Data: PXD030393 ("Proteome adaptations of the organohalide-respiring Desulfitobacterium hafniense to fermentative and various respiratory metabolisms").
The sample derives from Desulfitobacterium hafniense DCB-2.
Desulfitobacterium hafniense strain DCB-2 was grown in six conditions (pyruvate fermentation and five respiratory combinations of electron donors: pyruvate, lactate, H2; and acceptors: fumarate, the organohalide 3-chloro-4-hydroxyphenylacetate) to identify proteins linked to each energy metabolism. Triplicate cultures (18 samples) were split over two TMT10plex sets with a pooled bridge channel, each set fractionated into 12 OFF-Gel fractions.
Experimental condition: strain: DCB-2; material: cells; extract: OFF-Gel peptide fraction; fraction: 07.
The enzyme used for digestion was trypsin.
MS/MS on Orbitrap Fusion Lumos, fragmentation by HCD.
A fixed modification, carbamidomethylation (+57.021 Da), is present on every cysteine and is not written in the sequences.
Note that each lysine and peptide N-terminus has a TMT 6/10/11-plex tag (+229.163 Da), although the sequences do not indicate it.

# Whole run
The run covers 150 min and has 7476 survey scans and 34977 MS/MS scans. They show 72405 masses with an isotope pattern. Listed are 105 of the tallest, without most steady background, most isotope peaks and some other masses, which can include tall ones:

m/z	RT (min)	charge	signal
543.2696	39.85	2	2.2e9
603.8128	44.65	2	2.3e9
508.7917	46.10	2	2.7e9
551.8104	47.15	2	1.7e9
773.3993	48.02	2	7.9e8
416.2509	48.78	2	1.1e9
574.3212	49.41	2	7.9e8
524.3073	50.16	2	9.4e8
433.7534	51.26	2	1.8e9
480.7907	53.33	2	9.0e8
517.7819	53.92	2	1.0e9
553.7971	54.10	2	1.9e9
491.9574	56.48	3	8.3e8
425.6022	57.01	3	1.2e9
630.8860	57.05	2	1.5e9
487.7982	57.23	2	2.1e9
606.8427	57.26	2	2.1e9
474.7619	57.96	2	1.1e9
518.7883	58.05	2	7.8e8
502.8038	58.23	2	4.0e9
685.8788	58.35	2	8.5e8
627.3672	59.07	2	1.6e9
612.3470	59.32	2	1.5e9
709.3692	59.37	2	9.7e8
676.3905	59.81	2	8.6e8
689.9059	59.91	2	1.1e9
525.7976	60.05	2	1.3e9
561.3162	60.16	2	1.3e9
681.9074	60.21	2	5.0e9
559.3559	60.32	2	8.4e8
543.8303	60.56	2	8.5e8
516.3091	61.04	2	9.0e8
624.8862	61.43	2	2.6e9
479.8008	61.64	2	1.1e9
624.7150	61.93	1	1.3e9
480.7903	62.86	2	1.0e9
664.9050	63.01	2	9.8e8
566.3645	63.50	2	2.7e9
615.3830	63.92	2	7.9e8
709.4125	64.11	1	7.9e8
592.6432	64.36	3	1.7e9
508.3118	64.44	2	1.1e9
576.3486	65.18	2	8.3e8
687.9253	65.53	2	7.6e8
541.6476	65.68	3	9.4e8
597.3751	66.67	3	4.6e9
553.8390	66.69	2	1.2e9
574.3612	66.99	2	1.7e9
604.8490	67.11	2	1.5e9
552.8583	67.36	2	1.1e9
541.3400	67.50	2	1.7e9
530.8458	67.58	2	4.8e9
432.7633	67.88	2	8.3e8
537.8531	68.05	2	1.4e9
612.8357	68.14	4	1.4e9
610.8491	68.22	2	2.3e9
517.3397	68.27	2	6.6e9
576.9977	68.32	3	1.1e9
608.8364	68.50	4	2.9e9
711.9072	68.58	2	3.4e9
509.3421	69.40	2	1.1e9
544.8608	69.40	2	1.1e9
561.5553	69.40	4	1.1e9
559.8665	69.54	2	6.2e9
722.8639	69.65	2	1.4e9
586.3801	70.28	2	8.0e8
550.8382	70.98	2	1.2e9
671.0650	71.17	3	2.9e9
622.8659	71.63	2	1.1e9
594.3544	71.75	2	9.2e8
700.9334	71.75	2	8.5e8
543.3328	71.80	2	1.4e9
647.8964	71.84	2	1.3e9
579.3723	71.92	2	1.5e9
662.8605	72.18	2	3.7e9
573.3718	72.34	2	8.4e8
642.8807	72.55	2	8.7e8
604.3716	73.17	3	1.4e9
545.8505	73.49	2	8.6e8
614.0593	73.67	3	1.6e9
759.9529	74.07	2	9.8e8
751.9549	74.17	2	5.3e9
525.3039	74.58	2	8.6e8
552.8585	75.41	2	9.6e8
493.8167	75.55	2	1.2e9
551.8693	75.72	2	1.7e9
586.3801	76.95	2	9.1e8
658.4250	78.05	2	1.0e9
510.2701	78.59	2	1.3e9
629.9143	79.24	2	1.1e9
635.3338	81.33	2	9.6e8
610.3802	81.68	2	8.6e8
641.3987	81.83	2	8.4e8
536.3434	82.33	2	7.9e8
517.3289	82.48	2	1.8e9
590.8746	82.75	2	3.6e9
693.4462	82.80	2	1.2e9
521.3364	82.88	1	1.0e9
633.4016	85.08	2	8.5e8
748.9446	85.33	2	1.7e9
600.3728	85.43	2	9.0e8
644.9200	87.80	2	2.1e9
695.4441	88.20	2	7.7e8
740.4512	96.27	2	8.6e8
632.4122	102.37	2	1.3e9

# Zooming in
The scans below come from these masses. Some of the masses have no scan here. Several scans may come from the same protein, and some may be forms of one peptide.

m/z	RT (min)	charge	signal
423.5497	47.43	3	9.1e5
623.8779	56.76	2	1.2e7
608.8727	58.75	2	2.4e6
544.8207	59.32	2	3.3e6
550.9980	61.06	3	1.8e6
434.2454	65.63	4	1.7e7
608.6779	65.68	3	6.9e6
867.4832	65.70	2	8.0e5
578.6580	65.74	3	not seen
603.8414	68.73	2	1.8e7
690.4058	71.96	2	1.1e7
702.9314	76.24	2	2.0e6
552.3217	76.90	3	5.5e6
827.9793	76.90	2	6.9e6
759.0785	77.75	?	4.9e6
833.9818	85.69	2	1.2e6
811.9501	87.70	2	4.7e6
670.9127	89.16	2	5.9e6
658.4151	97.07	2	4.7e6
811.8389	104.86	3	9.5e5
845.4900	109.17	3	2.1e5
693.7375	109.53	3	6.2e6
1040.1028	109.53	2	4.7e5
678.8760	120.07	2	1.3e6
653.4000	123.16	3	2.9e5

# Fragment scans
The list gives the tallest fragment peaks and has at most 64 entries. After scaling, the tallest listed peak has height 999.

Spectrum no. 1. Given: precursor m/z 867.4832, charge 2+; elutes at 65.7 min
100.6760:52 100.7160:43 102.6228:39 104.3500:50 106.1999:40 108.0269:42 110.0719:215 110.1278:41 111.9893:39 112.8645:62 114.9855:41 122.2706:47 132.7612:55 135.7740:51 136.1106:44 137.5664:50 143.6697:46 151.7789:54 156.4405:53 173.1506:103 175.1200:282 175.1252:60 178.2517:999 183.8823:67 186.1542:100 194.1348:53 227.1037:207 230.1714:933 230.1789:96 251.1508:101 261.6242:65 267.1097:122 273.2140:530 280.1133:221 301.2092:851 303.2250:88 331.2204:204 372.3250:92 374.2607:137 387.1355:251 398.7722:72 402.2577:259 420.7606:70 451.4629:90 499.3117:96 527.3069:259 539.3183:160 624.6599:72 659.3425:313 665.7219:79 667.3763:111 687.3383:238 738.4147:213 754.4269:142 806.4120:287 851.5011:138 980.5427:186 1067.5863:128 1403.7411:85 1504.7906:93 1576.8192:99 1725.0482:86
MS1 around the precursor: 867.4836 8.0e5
Fragment matches:
175.1200 → y1
754.4269 → y6
1067.5863 → y9
1403.7411 → y12
331.2204 → b1
402.2577 → b2
539.3183 → b3
667.3763 → b4
738.4147 → b5
851.5011 → b6
980.5427 → b7
303.2250 → a1
374.2607 → a2
110.0719 → H immonium
230.1714 → tag ion
Peptide call: TAHQALEHLTLDR [0.99]
From: Argininosuccinate synthase (argG, B8FWX2)

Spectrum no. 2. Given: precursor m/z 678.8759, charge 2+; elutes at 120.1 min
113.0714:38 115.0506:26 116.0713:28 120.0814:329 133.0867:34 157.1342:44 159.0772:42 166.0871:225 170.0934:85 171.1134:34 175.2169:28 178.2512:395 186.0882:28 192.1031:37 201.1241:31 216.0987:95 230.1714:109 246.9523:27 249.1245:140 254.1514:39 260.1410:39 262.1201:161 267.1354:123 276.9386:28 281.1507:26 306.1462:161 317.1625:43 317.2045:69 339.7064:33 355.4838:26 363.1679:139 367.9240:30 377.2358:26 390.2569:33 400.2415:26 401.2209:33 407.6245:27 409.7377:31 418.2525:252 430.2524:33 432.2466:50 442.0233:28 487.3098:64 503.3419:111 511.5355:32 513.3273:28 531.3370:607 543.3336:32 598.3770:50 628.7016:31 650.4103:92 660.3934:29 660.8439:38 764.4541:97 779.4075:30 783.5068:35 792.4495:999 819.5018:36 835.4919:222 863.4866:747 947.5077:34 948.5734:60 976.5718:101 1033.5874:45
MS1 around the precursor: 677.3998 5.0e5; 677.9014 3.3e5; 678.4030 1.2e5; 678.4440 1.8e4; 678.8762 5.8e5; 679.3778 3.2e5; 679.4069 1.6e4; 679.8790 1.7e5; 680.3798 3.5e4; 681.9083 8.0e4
Fragment matches:
166.0871 → y1
267.1354 → y2
317.2045 → b1
418.2525 → b2
531.3370 → b3
792.4495 → b5
863.4866 → b6
976.5718 → b7
1033.5874 → b8
249.1245 → y2-H2O
306.1462 → y3-H2O
363.1679 → y4-H2O
400.2415 → b2-H2O
513.3273 → b3-H2O
660.3934 → b4-H2O
390.2569 → a2
503.3419 → a3
764.4541 → a5
835.4919 → a6
948.5734 → a7
115.0506 → internal GG
159.0772 → internal GT
171.1134 → internal IG
186.0882 → internal NA
216.0987 → internal GGT
262.1201 → internal FN
120.0814 → F immonium
230.1714 → tag ion
Peptide call: STLFNAIGGTF [0.99]
From: ABC transporter related (Dhaf_1945, B8FR70)

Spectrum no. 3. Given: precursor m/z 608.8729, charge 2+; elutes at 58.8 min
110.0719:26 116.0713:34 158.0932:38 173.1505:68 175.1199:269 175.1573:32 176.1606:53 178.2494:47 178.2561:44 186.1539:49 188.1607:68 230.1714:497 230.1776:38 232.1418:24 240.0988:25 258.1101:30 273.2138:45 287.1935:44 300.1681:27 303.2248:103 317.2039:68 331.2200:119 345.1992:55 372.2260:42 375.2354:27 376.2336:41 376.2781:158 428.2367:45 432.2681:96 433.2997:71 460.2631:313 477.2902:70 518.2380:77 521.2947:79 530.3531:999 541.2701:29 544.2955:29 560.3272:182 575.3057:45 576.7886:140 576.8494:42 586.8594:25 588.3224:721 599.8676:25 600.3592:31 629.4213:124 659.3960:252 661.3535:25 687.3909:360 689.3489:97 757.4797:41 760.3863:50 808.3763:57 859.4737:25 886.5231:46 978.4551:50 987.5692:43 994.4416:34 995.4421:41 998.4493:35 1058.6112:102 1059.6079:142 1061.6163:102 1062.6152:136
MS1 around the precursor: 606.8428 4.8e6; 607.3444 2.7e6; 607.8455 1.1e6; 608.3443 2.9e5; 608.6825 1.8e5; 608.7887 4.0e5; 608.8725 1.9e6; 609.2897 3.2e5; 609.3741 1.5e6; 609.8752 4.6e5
Fragment matches:
376.2781 → y1
433.2997 → y2
530.3531 → y3
629.4213 → y4
757.4797 → y5
886.5231 → y6
331.2200 → b1
460.2631 → b2
588.3224 → b3
687.3909 → b4
303.2248 → a1
432.2681 → a2
560.3272 → a3
659.3960 → a4
599.8676 → prec-H2O++
600.3592 → prec-NH3++
240.0988 → internal EQ-H2O
258.1101 → internal EQ
230.1714 → tag ion
Peptide call: TEQVPGK [0.99]
From: DNA polymerase III PolC-type (polC, B8FYI4)

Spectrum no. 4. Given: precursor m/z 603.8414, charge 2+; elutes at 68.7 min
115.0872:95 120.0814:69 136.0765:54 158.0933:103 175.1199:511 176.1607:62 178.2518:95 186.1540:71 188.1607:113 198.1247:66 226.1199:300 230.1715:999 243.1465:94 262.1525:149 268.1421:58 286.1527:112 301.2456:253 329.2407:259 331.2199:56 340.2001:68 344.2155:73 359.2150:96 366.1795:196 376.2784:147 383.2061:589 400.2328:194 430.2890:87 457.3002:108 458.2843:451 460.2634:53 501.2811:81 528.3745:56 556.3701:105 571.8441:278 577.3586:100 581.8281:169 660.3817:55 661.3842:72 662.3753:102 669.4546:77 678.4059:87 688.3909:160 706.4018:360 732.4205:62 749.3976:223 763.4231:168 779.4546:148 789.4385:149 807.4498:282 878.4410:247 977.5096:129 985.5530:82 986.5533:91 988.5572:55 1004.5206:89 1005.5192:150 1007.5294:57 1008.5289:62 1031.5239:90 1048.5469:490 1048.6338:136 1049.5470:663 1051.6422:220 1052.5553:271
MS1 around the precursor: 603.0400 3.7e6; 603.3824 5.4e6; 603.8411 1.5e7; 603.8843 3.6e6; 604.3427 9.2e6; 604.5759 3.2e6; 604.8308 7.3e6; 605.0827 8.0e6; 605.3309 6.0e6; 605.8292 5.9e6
Fragment matches:
175.1199 → y1
400.2328 → y3
501.2811 → y4
749.3976 → y6
878.4410 → y7
329.2407 → b1
458.2843 → b2
706.4018 → b4
807.4498 → b5
158.0933 → y1-NH3
286.1527 → y2-NH3
383.2061 → y3-NH3
688.3909 → b4-H2O
789.4385 → b5-H2O
301.2456 → a1
430.2890 → a2
577.3586 → a3
678.4059 → a4
779.4546 → a5
120.0814 → F immonium
230.1715 → tag ion
Peptide call: VEFTTPQR [0.98]
From: tRNA-specific 2-thiouridylase MnmA (mnmA, Q24US9)

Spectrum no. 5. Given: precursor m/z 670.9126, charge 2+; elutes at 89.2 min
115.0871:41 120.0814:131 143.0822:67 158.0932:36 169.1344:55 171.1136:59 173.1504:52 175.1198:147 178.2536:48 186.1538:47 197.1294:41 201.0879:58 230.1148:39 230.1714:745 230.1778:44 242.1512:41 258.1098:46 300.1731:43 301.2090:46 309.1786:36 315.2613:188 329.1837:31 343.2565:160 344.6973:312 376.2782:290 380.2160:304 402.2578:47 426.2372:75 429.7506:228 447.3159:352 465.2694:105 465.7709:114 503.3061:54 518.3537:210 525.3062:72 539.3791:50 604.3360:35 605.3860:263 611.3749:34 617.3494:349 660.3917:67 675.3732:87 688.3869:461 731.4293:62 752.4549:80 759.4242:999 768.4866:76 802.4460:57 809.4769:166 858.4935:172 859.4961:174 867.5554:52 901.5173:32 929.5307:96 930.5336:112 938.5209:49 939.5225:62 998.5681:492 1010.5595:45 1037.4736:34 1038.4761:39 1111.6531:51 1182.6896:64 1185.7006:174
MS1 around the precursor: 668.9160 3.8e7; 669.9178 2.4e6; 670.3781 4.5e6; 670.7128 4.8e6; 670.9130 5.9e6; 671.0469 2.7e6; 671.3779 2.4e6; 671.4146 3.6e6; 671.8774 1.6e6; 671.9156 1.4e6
Fragment matches:
175.1198 → y1
802.4460 → y7
901.5173 → y8
998.5681 → y9
343.2565 → b1
539.3791 → b3
768.4866 → b5
867.5554 → b6
158.0932 → y1-NH3
315.2613 → a1
230.1714 → tag ion
Peptide call: LPVTQVIGER [0.90]
From: Binding-protein-dependent transport systems inner membrane component (Dhaf_1272, B8G211)

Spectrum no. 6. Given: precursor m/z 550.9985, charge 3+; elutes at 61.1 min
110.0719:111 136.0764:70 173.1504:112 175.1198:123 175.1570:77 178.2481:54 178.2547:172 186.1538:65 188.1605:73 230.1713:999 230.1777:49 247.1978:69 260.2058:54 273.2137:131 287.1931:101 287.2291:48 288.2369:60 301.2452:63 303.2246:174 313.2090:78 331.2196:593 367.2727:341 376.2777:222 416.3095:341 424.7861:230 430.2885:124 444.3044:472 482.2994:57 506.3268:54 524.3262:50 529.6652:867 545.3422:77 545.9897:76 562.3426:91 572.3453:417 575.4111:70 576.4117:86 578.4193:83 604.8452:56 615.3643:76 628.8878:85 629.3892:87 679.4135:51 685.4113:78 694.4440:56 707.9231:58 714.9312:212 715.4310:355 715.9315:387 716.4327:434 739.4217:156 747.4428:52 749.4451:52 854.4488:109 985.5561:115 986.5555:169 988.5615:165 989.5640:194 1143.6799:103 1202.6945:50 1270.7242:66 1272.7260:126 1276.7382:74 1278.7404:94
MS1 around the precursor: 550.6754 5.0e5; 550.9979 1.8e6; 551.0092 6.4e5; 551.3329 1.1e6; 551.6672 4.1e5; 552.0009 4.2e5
Fragment matches:
376.2777 → y1
367.2727 → y2++
424.7861 → y3++
482.2994 → y4++
331.2196 → b1
444.3044 → b2
1143.6799 → y6-CH4SO
739.4217 → b5-CH4SO
854.4488 → b6-CH4SO
303.2246 → a1
416.3095 → a2
529.6652 → prec-CH4SO+++
230.1713 → tag ion
Peptide call: TIPM[Oxidation]DDKK [0.90]
From: DNA polymerase III PolC-type (polC, B8FYI4)

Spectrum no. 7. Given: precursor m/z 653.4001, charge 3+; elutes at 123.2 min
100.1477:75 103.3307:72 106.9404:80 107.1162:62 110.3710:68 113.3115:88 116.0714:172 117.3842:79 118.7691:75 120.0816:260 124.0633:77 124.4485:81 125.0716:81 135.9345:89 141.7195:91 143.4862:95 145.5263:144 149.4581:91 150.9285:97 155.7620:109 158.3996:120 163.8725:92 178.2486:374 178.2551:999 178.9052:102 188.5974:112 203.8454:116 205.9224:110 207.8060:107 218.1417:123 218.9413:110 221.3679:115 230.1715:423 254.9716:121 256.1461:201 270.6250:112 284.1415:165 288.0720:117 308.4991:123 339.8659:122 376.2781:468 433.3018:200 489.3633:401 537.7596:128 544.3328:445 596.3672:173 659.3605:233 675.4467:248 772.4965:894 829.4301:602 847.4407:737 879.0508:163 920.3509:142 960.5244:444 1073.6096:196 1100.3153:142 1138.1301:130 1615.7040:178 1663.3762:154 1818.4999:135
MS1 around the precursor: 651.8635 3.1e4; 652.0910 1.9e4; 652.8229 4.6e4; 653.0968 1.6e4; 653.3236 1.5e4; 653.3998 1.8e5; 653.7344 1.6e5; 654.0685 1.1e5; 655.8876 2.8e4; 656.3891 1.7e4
Fragment matches:
376.2781 → y1
489.3633 → y2
675.4467 → y3
772.4965 → y4
544.3328 → b4
659.3605 → b5
847.4407 → b7
960.5244 → b8
1073.6096 → b9
829.4301 → b7-H2O
230.1715 → tag ion
Peptide call: SGGLDTSIIIPWLK [0.99]
From: Argininosuccinate synthase (argG, B8FWX2)

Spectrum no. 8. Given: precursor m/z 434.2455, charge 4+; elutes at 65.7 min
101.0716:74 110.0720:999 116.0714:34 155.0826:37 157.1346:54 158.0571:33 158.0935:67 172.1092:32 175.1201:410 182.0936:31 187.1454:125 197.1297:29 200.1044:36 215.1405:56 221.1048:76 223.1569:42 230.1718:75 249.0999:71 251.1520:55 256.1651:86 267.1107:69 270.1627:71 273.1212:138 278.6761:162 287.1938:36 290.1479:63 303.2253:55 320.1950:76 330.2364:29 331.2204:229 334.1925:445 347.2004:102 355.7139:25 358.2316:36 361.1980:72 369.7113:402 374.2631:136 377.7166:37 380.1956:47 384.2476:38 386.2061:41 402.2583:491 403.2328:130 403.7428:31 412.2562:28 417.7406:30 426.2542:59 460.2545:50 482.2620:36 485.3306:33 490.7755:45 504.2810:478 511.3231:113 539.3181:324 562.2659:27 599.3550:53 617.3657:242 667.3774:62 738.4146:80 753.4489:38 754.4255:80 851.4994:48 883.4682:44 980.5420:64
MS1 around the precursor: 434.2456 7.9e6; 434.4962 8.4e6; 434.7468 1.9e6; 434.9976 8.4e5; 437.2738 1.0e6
Same neutral mass as scan 1, in a different charge state and at about the same time. Recurring here: scan 1's b2, b3, b4, b5, b6, b7, y1 and y6.
Fragment matches:
175.1201 → y1
290.1479 → y2
403.2328 → y3
504.2810 → y4
617.3657 → y5
754.4255 → y6
377.7166 → y6++
883.4682 → y7
331.2204 → b1
402.2583 → b2
539.3181 → b3
270.1627 → b3++
667.3774 → b4
334.1925 → b4++
738.4146 → b5
369.7113 → b5++
851.4994 → b6
426.2542 → b6++
980.5420 → b7
490.7755 → b7++
158.0935 → y1-NH3
273.1212 → y2-NH3
386.2061 → y3-NH3
599.3550 → y5-H2O
384.2476 → b2-H2O
361.1980 → b5-NH3++
417.7406 → b6-NH3++
482.2620 → b7-NH3++
303.2253 → a1
374.2631 → a2
511.3231 → a3
172.1092 → internal QA-CO
187.1454 → internal LT-CO
197.1297 → internal LT-H2O
200.1044 → internal QA
215.1405 → internal LT
223.1569 → internal HL-CO
249.0999 → internal EH-H2O
251.1520 → internal HL
267.1107 → internal EH
380.1956 → internal LEH
101.0716 → Q immonium
110.0720 → H immonium
230.1718 → tag ion
Peptide call: TAHQALEHLTLDR [0.99]
From: Argininosuccinate synthase (argG, B8FWX2)

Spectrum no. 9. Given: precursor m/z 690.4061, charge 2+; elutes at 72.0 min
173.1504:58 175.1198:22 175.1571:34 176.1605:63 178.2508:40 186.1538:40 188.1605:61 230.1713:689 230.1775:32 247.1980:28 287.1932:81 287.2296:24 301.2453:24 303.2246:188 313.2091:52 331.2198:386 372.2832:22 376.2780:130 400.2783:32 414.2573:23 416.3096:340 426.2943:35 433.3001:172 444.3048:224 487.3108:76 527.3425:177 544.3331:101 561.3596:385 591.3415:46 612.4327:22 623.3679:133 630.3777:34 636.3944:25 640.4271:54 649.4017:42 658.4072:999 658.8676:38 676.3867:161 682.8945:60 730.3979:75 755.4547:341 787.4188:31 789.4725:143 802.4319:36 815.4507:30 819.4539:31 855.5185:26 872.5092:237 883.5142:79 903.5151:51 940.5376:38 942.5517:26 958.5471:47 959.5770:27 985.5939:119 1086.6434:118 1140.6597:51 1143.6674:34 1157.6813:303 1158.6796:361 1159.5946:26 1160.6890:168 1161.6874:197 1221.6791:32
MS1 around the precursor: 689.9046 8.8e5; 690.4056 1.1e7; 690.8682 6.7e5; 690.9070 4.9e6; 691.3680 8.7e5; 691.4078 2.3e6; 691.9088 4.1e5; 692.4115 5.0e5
Fragment matches:
376.2780 → y1
433.3001 → y2
561.3596 → y3
676.3867 → y4
789.4725 → y5
331.2198 → b1
444.3048 → b2
591.3415 → b3
819.4539 → b5
544.3331 → y3-NH3
872.5092 → y6-CH4SO
985.5939 → y7-CH4SO
426.2943 → b2-H2O
527.3425 → b3-CH4SO
640.4271 → b4-CH4SO
755.4547 → b5-CH4SO
883.5142 → b6-CH4SO
940.5376 → b7-CH4SO
303.2246 → a1
416.3096 → a2
658.4072 → prec-CH4SO++
230.1713 → tag ion
Peptide call: TIM[Oxidation]LDQGK [0.99]
From: ABC transporter related (Dhaf_1945, B8FR70)

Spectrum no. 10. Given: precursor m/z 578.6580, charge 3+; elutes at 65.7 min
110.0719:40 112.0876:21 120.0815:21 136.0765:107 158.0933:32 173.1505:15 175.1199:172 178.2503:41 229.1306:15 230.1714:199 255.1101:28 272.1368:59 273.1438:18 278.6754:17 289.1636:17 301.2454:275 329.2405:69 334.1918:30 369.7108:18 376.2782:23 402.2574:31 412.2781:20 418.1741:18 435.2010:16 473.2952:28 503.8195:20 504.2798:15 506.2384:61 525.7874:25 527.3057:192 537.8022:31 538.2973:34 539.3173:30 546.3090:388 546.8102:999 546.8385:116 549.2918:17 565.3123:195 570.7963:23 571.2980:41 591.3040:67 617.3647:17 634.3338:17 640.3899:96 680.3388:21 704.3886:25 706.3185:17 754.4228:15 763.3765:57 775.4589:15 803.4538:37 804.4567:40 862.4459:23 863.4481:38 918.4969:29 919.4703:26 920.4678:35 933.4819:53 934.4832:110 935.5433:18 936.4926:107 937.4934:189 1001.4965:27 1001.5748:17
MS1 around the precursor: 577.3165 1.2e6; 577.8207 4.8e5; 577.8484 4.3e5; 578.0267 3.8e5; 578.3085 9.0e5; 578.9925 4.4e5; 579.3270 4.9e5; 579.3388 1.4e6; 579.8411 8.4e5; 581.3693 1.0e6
Same neutral mass as scan 1, at another charge and at about the same time. The peaks in common include scan 1's b2, b3, y1 and y6.
Fragment matches:
175.1199 → y1
504.2798 → y4
617.3647 → y5
754.4228 → y6
402.2574 → b2
539.3173 → b3
334.1918 → b4++
369.7108 → b5++
158.0933 → y1-NH3
272.1368 → y2-H2O
525.7874 → y9-NH3++
110.0719 → H immonium
112.0876 → R-NH3 immonium
230.1714 → tag ion
Peptide call: TAHQALEHLTLDR [0.90]
From: Argininosuccinate synthase (argG, B8FWX2)

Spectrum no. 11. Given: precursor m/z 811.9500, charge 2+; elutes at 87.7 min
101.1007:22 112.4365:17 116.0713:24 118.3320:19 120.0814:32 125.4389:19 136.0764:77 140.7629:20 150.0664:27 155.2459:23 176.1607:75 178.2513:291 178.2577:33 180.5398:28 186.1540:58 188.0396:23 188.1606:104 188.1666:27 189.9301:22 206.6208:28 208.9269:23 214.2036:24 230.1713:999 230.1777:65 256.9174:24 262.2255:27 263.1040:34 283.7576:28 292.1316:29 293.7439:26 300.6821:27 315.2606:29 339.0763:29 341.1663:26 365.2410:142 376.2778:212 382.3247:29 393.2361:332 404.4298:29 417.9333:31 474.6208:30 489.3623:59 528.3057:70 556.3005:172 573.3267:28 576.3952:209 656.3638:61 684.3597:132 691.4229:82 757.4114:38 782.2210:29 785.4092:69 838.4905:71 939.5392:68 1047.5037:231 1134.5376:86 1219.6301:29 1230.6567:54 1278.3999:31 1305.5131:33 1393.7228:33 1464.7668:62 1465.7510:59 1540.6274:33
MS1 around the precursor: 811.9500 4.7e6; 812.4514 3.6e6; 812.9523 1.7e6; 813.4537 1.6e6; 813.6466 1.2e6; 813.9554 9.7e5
Fragment matches:
376.2778 → y1
489.3623 → y2
576.3952 → y3
691.4229 → y4
838.4905 → y5
939.5392 → y6
1230.6567 → y8
393.2361 → b1
556.3005 → b2
684.3597 → b3
785.4092 → b4
1047.5037 → b6
1134.5376 → b7
365.2410 → a1
528.3057 → a2
656.3638 → a3
757.4114 → a4
263.1040 → internal FD
292.1316 → internal YQ
120.0814 → F immonium
136.0764 → Y immonium
230.1713 → tag ion
Peptide call: YYQTFDSIK [0.99]
From: Homoserine O-acetyltransferase (metAA, B8FWT4)

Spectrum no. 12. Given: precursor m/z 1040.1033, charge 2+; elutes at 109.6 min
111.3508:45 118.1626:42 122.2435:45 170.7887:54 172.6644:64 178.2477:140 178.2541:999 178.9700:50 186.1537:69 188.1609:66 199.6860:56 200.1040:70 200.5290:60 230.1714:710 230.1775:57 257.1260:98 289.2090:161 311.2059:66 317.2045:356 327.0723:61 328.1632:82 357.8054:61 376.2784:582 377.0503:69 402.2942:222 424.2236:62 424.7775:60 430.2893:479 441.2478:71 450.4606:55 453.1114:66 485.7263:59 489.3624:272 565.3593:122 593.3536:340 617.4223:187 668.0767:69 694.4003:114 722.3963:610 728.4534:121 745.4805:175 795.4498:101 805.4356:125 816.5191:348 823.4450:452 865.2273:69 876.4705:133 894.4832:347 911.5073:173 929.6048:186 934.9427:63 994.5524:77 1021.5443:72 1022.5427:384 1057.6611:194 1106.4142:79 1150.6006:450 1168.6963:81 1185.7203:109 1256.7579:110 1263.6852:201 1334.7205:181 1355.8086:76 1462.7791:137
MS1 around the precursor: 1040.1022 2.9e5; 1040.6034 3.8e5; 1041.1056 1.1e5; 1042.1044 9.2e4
Fragment matches:
376.2784 → y1
489.3624 → y2
617.4223 → y3
745.4805 → y4
816.5191 → y5
929.6048 → y6
1057.6611 → y7
1185.7203 → y8
1256.7579 → y9
317.2045 → b1
430.2893 → b2
593.3536 → b3
722.3963 → b4
823.4450 → b5
894.4832 → b6
1022.5427 → b7
1150.6006 → b8
1263.6852 → b9
1334.7205 → b10
1462.7791 → b11
728.4534 → y4-NH3
1168.6963 → y8-NH3
805.4356 → b5-H2O
876.4705 → b6-H2O
289.2090 → a1
402.2942 → a2
565.3593 → a3
694.4003 → a4
795.4498 → a5
994.5524 → a7
200.1040 → internal AQ
257.1260 → internal QQ
328.1632 → internal AQQ
441.2478 → internal AQQL
230.1714 → tag ion
Peptide call: SIYETAQQLAQQIK [0.99]
From: UPF0342 protein DSY2926 (DSY2926, Q24TC7)

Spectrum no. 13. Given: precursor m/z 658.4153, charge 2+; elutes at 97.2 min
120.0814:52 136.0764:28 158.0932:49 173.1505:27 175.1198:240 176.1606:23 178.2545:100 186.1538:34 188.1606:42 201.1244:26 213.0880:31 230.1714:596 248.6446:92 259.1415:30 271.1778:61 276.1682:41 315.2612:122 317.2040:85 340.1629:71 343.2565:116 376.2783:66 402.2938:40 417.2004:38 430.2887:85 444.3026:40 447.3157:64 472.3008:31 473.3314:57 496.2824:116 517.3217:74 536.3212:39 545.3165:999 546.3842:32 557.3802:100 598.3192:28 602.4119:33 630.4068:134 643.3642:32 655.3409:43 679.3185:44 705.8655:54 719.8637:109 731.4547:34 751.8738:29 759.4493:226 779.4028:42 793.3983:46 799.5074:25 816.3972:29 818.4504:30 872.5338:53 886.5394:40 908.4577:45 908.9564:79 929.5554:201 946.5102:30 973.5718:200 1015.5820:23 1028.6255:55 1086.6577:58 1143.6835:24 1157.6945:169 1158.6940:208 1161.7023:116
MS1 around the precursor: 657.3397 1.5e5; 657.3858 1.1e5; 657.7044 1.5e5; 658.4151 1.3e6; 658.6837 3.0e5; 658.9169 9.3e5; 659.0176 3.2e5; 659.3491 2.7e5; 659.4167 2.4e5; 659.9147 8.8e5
Fragment matches:
175.1198 → y1
973.5718 → y8
343.2565 → b1
1028.6255 → b7
158.0932 → y1-NH3
271.1778 → y2-NH3
315.2612 → a1
230.1714 → tag ion
Peptide call: IITETQILR [0.90]; ITIETQILR [0.05]
Two adjacent residues could be the other way round.
From: Homoserine O-acetyltransferase (metAA, B8FWT4)

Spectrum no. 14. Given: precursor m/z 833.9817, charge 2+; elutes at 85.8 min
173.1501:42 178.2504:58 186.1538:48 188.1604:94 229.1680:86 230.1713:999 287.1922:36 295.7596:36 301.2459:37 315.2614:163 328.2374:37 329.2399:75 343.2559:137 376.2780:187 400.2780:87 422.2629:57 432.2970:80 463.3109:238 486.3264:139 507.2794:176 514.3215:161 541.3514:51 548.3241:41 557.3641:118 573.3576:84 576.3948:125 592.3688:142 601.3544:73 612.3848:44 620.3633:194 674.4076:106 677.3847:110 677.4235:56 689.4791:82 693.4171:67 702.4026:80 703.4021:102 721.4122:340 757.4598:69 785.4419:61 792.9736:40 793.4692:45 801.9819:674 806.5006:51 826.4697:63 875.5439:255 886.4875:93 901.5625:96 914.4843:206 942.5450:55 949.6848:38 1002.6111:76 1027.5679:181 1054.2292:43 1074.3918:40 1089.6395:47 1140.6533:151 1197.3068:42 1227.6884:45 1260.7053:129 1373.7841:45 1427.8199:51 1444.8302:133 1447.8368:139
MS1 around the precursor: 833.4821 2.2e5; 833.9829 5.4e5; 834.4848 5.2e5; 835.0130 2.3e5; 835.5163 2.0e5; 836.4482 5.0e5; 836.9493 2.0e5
Fragment matches:
376.2780 → y1
463.3109 → y2
576.3948 → y3
689.4791 → y4
343.2559 → b1
400.2780 → b2
514.3215 → b3
601.3544 → b4
702.4026 → b5
901.5625 → y6-CH4SO
1002.6111 → y7-CH4SO
1089.6395 → y8-CH4SO
1260.7053 → y10-CH4SO
785.4419 → b6-CH4SO
914.4843 → b7-CH4SO
1027.5679 → b8-CH4SO
1140.6533 → b9-CH4SO
1227.6884 → b10-CH4SO
315.2614 → a1
486.3264 → a3
573.3576 → a4
674.4076 → a5
801.9819 → prec-CH4SO++
230.1713 → tag ion
Peptide call: IGNSTM[Oxidation]ELLSK [0.99]
From: DNA polymerase III PolC-type (polC, B8FYI4)

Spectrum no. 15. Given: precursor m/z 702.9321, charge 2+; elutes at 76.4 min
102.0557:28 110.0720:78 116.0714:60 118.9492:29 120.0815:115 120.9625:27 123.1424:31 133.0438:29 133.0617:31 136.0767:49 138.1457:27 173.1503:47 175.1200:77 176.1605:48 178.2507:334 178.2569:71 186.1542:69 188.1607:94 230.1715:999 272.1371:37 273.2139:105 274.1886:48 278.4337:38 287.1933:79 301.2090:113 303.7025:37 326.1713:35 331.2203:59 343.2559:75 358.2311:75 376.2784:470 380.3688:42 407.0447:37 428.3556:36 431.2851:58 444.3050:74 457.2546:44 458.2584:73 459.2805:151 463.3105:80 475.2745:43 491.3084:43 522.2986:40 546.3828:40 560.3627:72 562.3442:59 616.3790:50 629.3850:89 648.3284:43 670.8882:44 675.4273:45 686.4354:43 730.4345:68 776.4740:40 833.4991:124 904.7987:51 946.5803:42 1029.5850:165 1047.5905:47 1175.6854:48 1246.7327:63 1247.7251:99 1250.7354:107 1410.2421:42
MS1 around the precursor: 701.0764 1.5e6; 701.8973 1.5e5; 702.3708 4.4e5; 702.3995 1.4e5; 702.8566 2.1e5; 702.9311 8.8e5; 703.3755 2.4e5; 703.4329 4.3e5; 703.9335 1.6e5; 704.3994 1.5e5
Fragment matches:
376.2784 → y1
491.3084 → y2
562.3442 → y3
675.4273 → y4
776.4740 → y5
833.4991 → y6
946.5803 → y7
301.2090 → b1
358.2311 → b2
459.2805 → b3
629.3850 → b5
730.4345 → b6
1029.5850 → b9
273.2139 → a1
431.2851 → a3
230.1715 → tag ion
Peptide call: AGTIGTIADK [0.99]
From: DNA polymerase III PolC-type (polC, B8FYI4)

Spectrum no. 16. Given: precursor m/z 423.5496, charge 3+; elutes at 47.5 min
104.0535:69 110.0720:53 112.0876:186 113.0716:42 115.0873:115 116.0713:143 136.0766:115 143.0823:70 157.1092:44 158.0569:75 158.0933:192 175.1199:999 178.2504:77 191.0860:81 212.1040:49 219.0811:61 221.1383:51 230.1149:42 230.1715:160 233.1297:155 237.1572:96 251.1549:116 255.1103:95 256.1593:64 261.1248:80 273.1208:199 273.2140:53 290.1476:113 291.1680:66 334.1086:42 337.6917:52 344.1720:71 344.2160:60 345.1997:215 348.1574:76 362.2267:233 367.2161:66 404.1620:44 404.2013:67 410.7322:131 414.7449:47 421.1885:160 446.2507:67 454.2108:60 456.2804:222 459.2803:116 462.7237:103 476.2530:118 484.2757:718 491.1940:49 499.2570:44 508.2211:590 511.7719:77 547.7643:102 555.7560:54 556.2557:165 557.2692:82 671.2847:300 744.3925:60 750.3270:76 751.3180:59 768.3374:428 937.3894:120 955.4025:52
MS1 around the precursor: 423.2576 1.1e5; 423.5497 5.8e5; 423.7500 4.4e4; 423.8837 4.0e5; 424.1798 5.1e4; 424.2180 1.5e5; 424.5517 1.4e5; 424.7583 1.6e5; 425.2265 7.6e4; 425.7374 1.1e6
Fragment matches:
175.1199 → y1
290.1476 → y2
421.1885 → y3
508.2211 → y4
671.2847 → y5
768.3374 → y6
462.7237 → y7++
345.1997 → b1
251.1549 → b2++
547.7643 → b7++
157.1092 → y1-H2O
158.0933 → y1-NH3
273.1208 → y2-NH3
404.1620 → y3-NH3
491.1940 → y4-NH3
750.3270 → y6-H2O
751.3180 → y6-NH3
454.2108 → y7-NH3++
484.2757 → b2-NH3
291.1680 → b3-NH3++
744.3925 → b4-NH3
191.0860 → internal SM-CO
219.0811 → internal SM
233.1297 → internal PY-CO
261.1248 → internal PY
334.1086 → internal SMD
348.1574 → internal PYS
104.0535 → M immonium
112.0876 → R-NH3 immonium
136.0766 → Y immonium
230.1715 → tag ion
Peptide call: DRPYSMDR [0.99]
From: Argininosuccinate synthase (argG, B8FWX2)

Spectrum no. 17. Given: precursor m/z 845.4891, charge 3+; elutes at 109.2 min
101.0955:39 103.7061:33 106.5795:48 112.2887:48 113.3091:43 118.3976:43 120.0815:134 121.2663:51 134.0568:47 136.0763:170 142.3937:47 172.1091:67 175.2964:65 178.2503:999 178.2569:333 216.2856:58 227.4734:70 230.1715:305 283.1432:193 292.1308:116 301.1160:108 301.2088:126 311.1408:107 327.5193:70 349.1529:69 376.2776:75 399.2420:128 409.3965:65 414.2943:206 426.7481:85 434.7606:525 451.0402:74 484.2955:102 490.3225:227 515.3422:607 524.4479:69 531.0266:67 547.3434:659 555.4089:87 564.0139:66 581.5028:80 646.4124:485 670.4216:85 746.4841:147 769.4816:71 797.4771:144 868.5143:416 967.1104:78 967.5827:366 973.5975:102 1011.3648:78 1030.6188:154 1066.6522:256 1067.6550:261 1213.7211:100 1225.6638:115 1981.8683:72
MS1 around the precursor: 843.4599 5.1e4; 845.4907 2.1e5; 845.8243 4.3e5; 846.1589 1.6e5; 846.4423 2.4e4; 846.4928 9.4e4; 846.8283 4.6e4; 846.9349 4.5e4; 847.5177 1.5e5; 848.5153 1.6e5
Fragment matches:
376.2776 → y1
490.3225 → y3
547.3434 → y4
646.4124 → y5
973.5975 → y8
1030.6188 → y9
301.2088 → b1
414.2943 → b2
515.3422 → b3
797.4771 → b6
868.5143 → b7
967.5827 → b8
1066.6522 → b9
1213.7211 → b10
769.4816 → a6
283.1432 → internal PGQ
292.1308 → internal YQ
301.1160 → internal QGD
311.1408 → internal FY
349.1529 → internal YQG
120.0815 → F immonium
136.0763 → Y immonium
230.1715 → tag ion
1067.6550 → b9 isotope
Peptide call: AITPGQAVVFYQGDLVVGGGK [0.99]
From: a variant or close relative of tRNA-specific 2-thiouridylase MnmA (mnmA, Q24US9)

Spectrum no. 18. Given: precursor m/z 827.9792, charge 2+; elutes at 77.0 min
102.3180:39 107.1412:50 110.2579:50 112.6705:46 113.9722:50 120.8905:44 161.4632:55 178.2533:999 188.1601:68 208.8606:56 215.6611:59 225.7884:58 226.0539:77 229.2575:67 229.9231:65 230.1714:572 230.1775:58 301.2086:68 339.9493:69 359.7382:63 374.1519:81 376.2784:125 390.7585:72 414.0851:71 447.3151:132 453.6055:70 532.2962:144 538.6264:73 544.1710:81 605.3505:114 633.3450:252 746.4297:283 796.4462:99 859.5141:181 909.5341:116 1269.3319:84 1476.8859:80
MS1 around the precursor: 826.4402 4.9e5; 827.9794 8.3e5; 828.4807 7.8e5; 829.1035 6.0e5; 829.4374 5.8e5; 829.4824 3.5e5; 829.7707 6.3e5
Fragment matches:
376.2784 → y1
447.3151 → y2
796.4462 → y5
909.5341 → y6
532.2962 → b3
633.3450 → b4
746.4297 → b5
859.5141 → b6
605.3505 → a4
230.1714 → tag ion
Peptide call: SSQTLLYGEAK [0.99]
From: Putative zinc-finger domain-containing protein (Dhaf_3163, B8G1D3)

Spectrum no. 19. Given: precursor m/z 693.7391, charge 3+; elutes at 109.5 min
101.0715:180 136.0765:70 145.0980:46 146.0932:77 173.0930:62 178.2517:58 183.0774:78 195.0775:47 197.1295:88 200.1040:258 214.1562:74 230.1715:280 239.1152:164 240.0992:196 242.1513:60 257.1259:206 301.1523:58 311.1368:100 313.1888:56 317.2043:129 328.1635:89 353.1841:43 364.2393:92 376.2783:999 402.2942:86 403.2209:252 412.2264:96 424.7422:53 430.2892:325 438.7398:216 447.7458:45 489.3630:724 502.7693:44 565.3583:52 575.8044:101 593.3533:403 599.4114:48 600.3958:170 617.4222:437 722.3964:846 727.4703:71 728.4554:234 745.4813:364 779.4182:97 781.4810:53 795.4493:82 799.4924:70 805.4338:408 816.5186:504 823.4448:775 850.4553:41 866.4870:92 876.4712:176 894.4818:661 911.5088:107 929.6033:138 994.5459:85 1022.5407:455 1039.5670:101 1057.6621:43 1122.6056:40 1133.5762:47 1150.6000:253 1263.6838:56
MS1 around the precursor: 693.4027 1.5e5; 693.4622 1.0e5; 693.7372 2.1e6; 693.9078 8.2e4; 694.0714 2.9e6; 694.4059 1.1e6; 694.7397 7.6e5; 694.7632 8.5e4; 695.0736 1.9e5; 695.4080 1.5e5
Same neutral mass as scan 12, in a different charge state and at about the same time. Recurring here: scan 12's b9, y1, y2, y3, y4, y5, y6 and y7.
Fragment matches:
376.2783 → y1
489.3630 → y2
617.4222 → y3
745.4813 → y4
816.5186 → y5
929.6033 → y6
1057.6621 → y7
317.2043 → b1
430.2892 → b2
593.3533 → b3
722.3964 → b4
823.4448 → b5
894.4818 → b6
1022.5407 → b7
1150.6000 → b8
1263.6838 → b9
599.4114 → y3-H2O
600.3958 → y3-NH3
727.4703 → y4-H2O
728.4554 → y4-NH3
799.4924 → y5-NH3
805.4338 → b5-H2O
876.4712 → b6-H2O
1133.5762 → b8-NH3
402.2942 → a2
565.3583 → a3
795.4493 → a5
866.4870 → a6
994.5459 → a7
1122.6056 → a8
145.0980 → internal TA-CO
173.0930 → internal TA
200.1040 → internal AQ
214.1562 → internal QL-CO
242.1513 → internal QL
257.1259 → internal QQ
301.1523 → internal TAQ
313.1888 → internal QLA
328.1635 → internal AQQ
101.0715 → Q immonium
136.0765 → Y immonium
230.1715 → tag ion
Peptide call: SIYETAQQLAQQIK [0.99]
From: UPF0342 protein DSY2926 (DSY2926, Q24TC7)

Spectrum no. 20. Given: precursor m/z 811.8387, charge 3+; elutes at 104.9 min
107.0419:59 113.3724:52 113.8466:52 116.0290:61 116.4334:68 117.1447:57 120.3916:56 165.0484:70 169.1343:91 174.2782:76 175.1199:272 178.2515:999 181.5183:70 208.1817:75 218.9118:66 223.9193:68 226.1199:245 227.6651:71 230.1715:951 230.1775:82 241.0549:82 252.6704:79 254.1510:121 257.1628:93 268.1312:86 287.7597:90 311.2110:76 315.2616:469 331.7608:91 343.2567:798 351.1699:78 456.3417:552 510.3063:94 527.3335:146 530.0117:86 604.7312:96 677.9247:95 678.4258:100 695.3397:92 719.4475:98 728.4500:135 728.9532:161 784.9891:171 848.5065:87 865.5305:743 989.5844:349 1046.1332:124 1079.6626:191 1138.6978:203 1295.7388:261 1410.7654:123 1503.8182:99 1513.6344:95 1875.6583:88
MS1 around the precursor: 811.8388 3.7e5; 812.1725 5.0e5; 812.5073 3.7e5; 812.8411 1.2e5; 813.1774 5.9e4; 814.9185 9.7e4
Fragment matches:
175.1199 → y1
527.3335 → y5
865.5305 → y9
1079.6626 → y11
1295.7388 → y13
1410.7654 → y14
989.5844 → y17++
1046.1332 → y18++
343.2567 → b1
456.3417 → b2
677.9247 → b8++
728.4500 → b9++
784.9891 → b10++
257.1628 → y2-NH3
510.3063 → y5-NH3
848.5065 → y9-NH3
719.4475 → b9-H2O++
315.2616 → a1
226.1199 → internal PGA
254.1510 → internal GPV
230.1715 → tag ion
678.4258 → b8++ isotope
728.9532 → b9++ isotope
Peptide call: IIPLKDSETLPGAIGPVVR [0.99]
From: tRNA-specific 2-thiouridylase MnmA (mnmA, Q24US9)

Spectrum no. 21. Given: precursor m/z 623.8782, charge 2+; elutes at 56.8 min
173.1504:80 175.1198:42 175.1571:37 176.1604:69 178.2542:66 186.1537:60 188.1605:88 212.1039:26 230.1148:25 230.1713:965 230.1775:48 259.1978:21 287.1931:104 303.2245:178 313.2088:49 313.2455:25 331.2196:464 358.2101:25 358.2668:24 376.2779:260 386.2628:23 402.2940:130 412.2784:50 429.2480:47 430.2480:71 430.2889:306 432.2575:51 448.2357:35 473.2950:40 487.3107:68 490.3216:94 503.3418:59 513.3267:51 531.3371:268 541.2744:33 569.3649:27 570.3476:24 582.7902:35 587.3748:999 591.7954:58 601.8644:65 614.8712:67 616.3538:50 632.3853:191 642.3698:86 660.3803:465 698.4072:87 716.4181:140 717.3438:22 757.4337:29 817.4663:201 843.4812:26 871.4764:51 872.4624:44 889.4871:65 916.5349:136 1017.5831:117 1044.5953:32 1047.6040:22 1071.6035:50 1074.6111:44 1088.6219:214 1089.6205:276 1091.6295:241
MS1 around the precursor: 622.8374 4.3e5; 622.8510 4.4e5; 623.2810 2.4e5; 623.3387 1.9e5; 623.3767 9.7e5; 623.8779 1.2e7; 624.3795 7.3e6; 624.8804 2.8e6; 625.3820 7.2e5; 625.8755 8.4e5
Fragment matches:
376.2779 → y1
490.3216 → y2
587.3748 → y3
716.4181 → y4
817.4663 → y5
916.5349 → y6
331.2196 → b1
430.2889 → b2
531.3371 → b3
660.3803 → b4
757.4337 → b5
871.4764 → b6
358.2668 → y1-H2O
473.2950 → y2-NH3
569.3649 → y3-H2O
570.3476 → y3-NH3
698.4072 → y4-H2O
412.2784 → b2-H2O
513.3267 → b3-H2O
642.3698 → b4-H2O
303.2245 → a1
402.2940 → a2
503.3418 → a3
632.3853 → a4
843.4812 → a6
614.8712 → prec-H2O++
212.1039 → internal PN
230.1713 → tag ion
Peptide call: TVTEPNK [0.99]
From: Putative zinc-finger domain-containing protein (Dhaf_3163, B8G1D3)

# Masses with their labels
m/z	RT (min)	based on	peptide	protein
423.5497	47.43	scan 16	DRPYSMDR	argG
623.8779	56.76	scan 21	TVTEPNK	Putative zinc-finger domain-containing protein (B8G1D3)
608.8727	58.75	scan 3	TEQVPGK	polC
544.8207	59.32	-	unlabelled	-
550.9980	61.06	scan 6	TIPM[Oxidation]DDKK	polC
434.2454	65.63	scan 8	TAHQALEHLTLDR	argG
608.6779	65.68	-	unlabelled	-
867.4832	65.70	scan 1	TAHQALEHLTLDR	argG
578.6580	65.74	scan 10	TAHQALEHLTLDR	argG
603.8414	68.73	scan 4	VEFTTPQR	mnmA
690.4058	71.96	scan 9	TIM[Oxidation]LDQGK	ABC transporter related (B8FR70)
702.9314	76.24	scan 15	AGTIGTIADK	polC
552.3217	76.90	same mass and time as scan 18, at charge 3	SSQTLLYGEAK	Putative zinc-finger domain-containing protein (B8G1D3)
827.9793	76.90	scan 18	SSQTLLYGEAK	Putative zinc-finger domain-containing protein (B8G1D3)
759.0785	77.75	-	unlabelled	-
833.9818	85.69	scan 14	IGNSTM[Oxidation]ELLSK	polC
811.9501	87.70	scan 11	YYQTFDSIK	metAA
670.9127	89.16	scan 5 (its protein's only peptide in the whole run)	LPVTQVIGER	Binding-protein-dependent transport systems inner membrane component (B8G211) (rests on one peptide)
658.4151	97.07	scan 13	IITETQILR	metAA
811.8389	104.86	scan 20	IIPLKDSETLPGAIGPVVR	mnmA
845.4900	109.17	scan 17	AITPGQAVVFYQGDLVVGGGK	a variant or close relative of mnmA
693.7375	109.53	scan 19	SIYETAQQLAQQIK	DSY2926
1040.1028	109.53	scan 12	SIYETAQQLAQQIK	DSY2926
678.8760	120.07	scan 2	STLFNAIGGTF	ABC transporter related (B8FR70)
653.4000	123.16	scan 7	SGGLDTSIIIPWLK	argG

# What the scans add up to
- Scans 1, 7, 8, 10 and 16: 3 peptides of Argininosuccinate synthase (argG, B8FWX2). These scans cover residues 9-22, 170-177 and 281-293 of its 401 residues.
- Scans 2 and 9: 2 peptides of ABC transporter related (Dhaf_1945, B8FR70). These scans cover residues 46-56 and 219-226 of its 264 residues.
- Scans 3, 6, 14 and 15: 4 peptides of DNA polymerase III PolC-type (polC, B8FYI4). These scans cover residues 710-716, 997-1006, 1116-1123 and 1417-1427 of its 1447 residues.
- Scans 4, 17 and 20: 3 peptides of tRNA-specific 2-thiouridylase MnmA (mnmA, Q24US9) or of its close relatives.
- Scans 11 and 13: 2 peptides of Homoserine O-acetyltransferase (metAA, B8FWT4). These scans cover residues 48-56 and 88-96 of its 307 residues.
- Scans 18 and 21: 2 peptides of Putative zinc-finger domain-containing protein (Dhaf_3163, B8G1D3). These scans cover residues 174-180 and 303-313 of its 525 residues.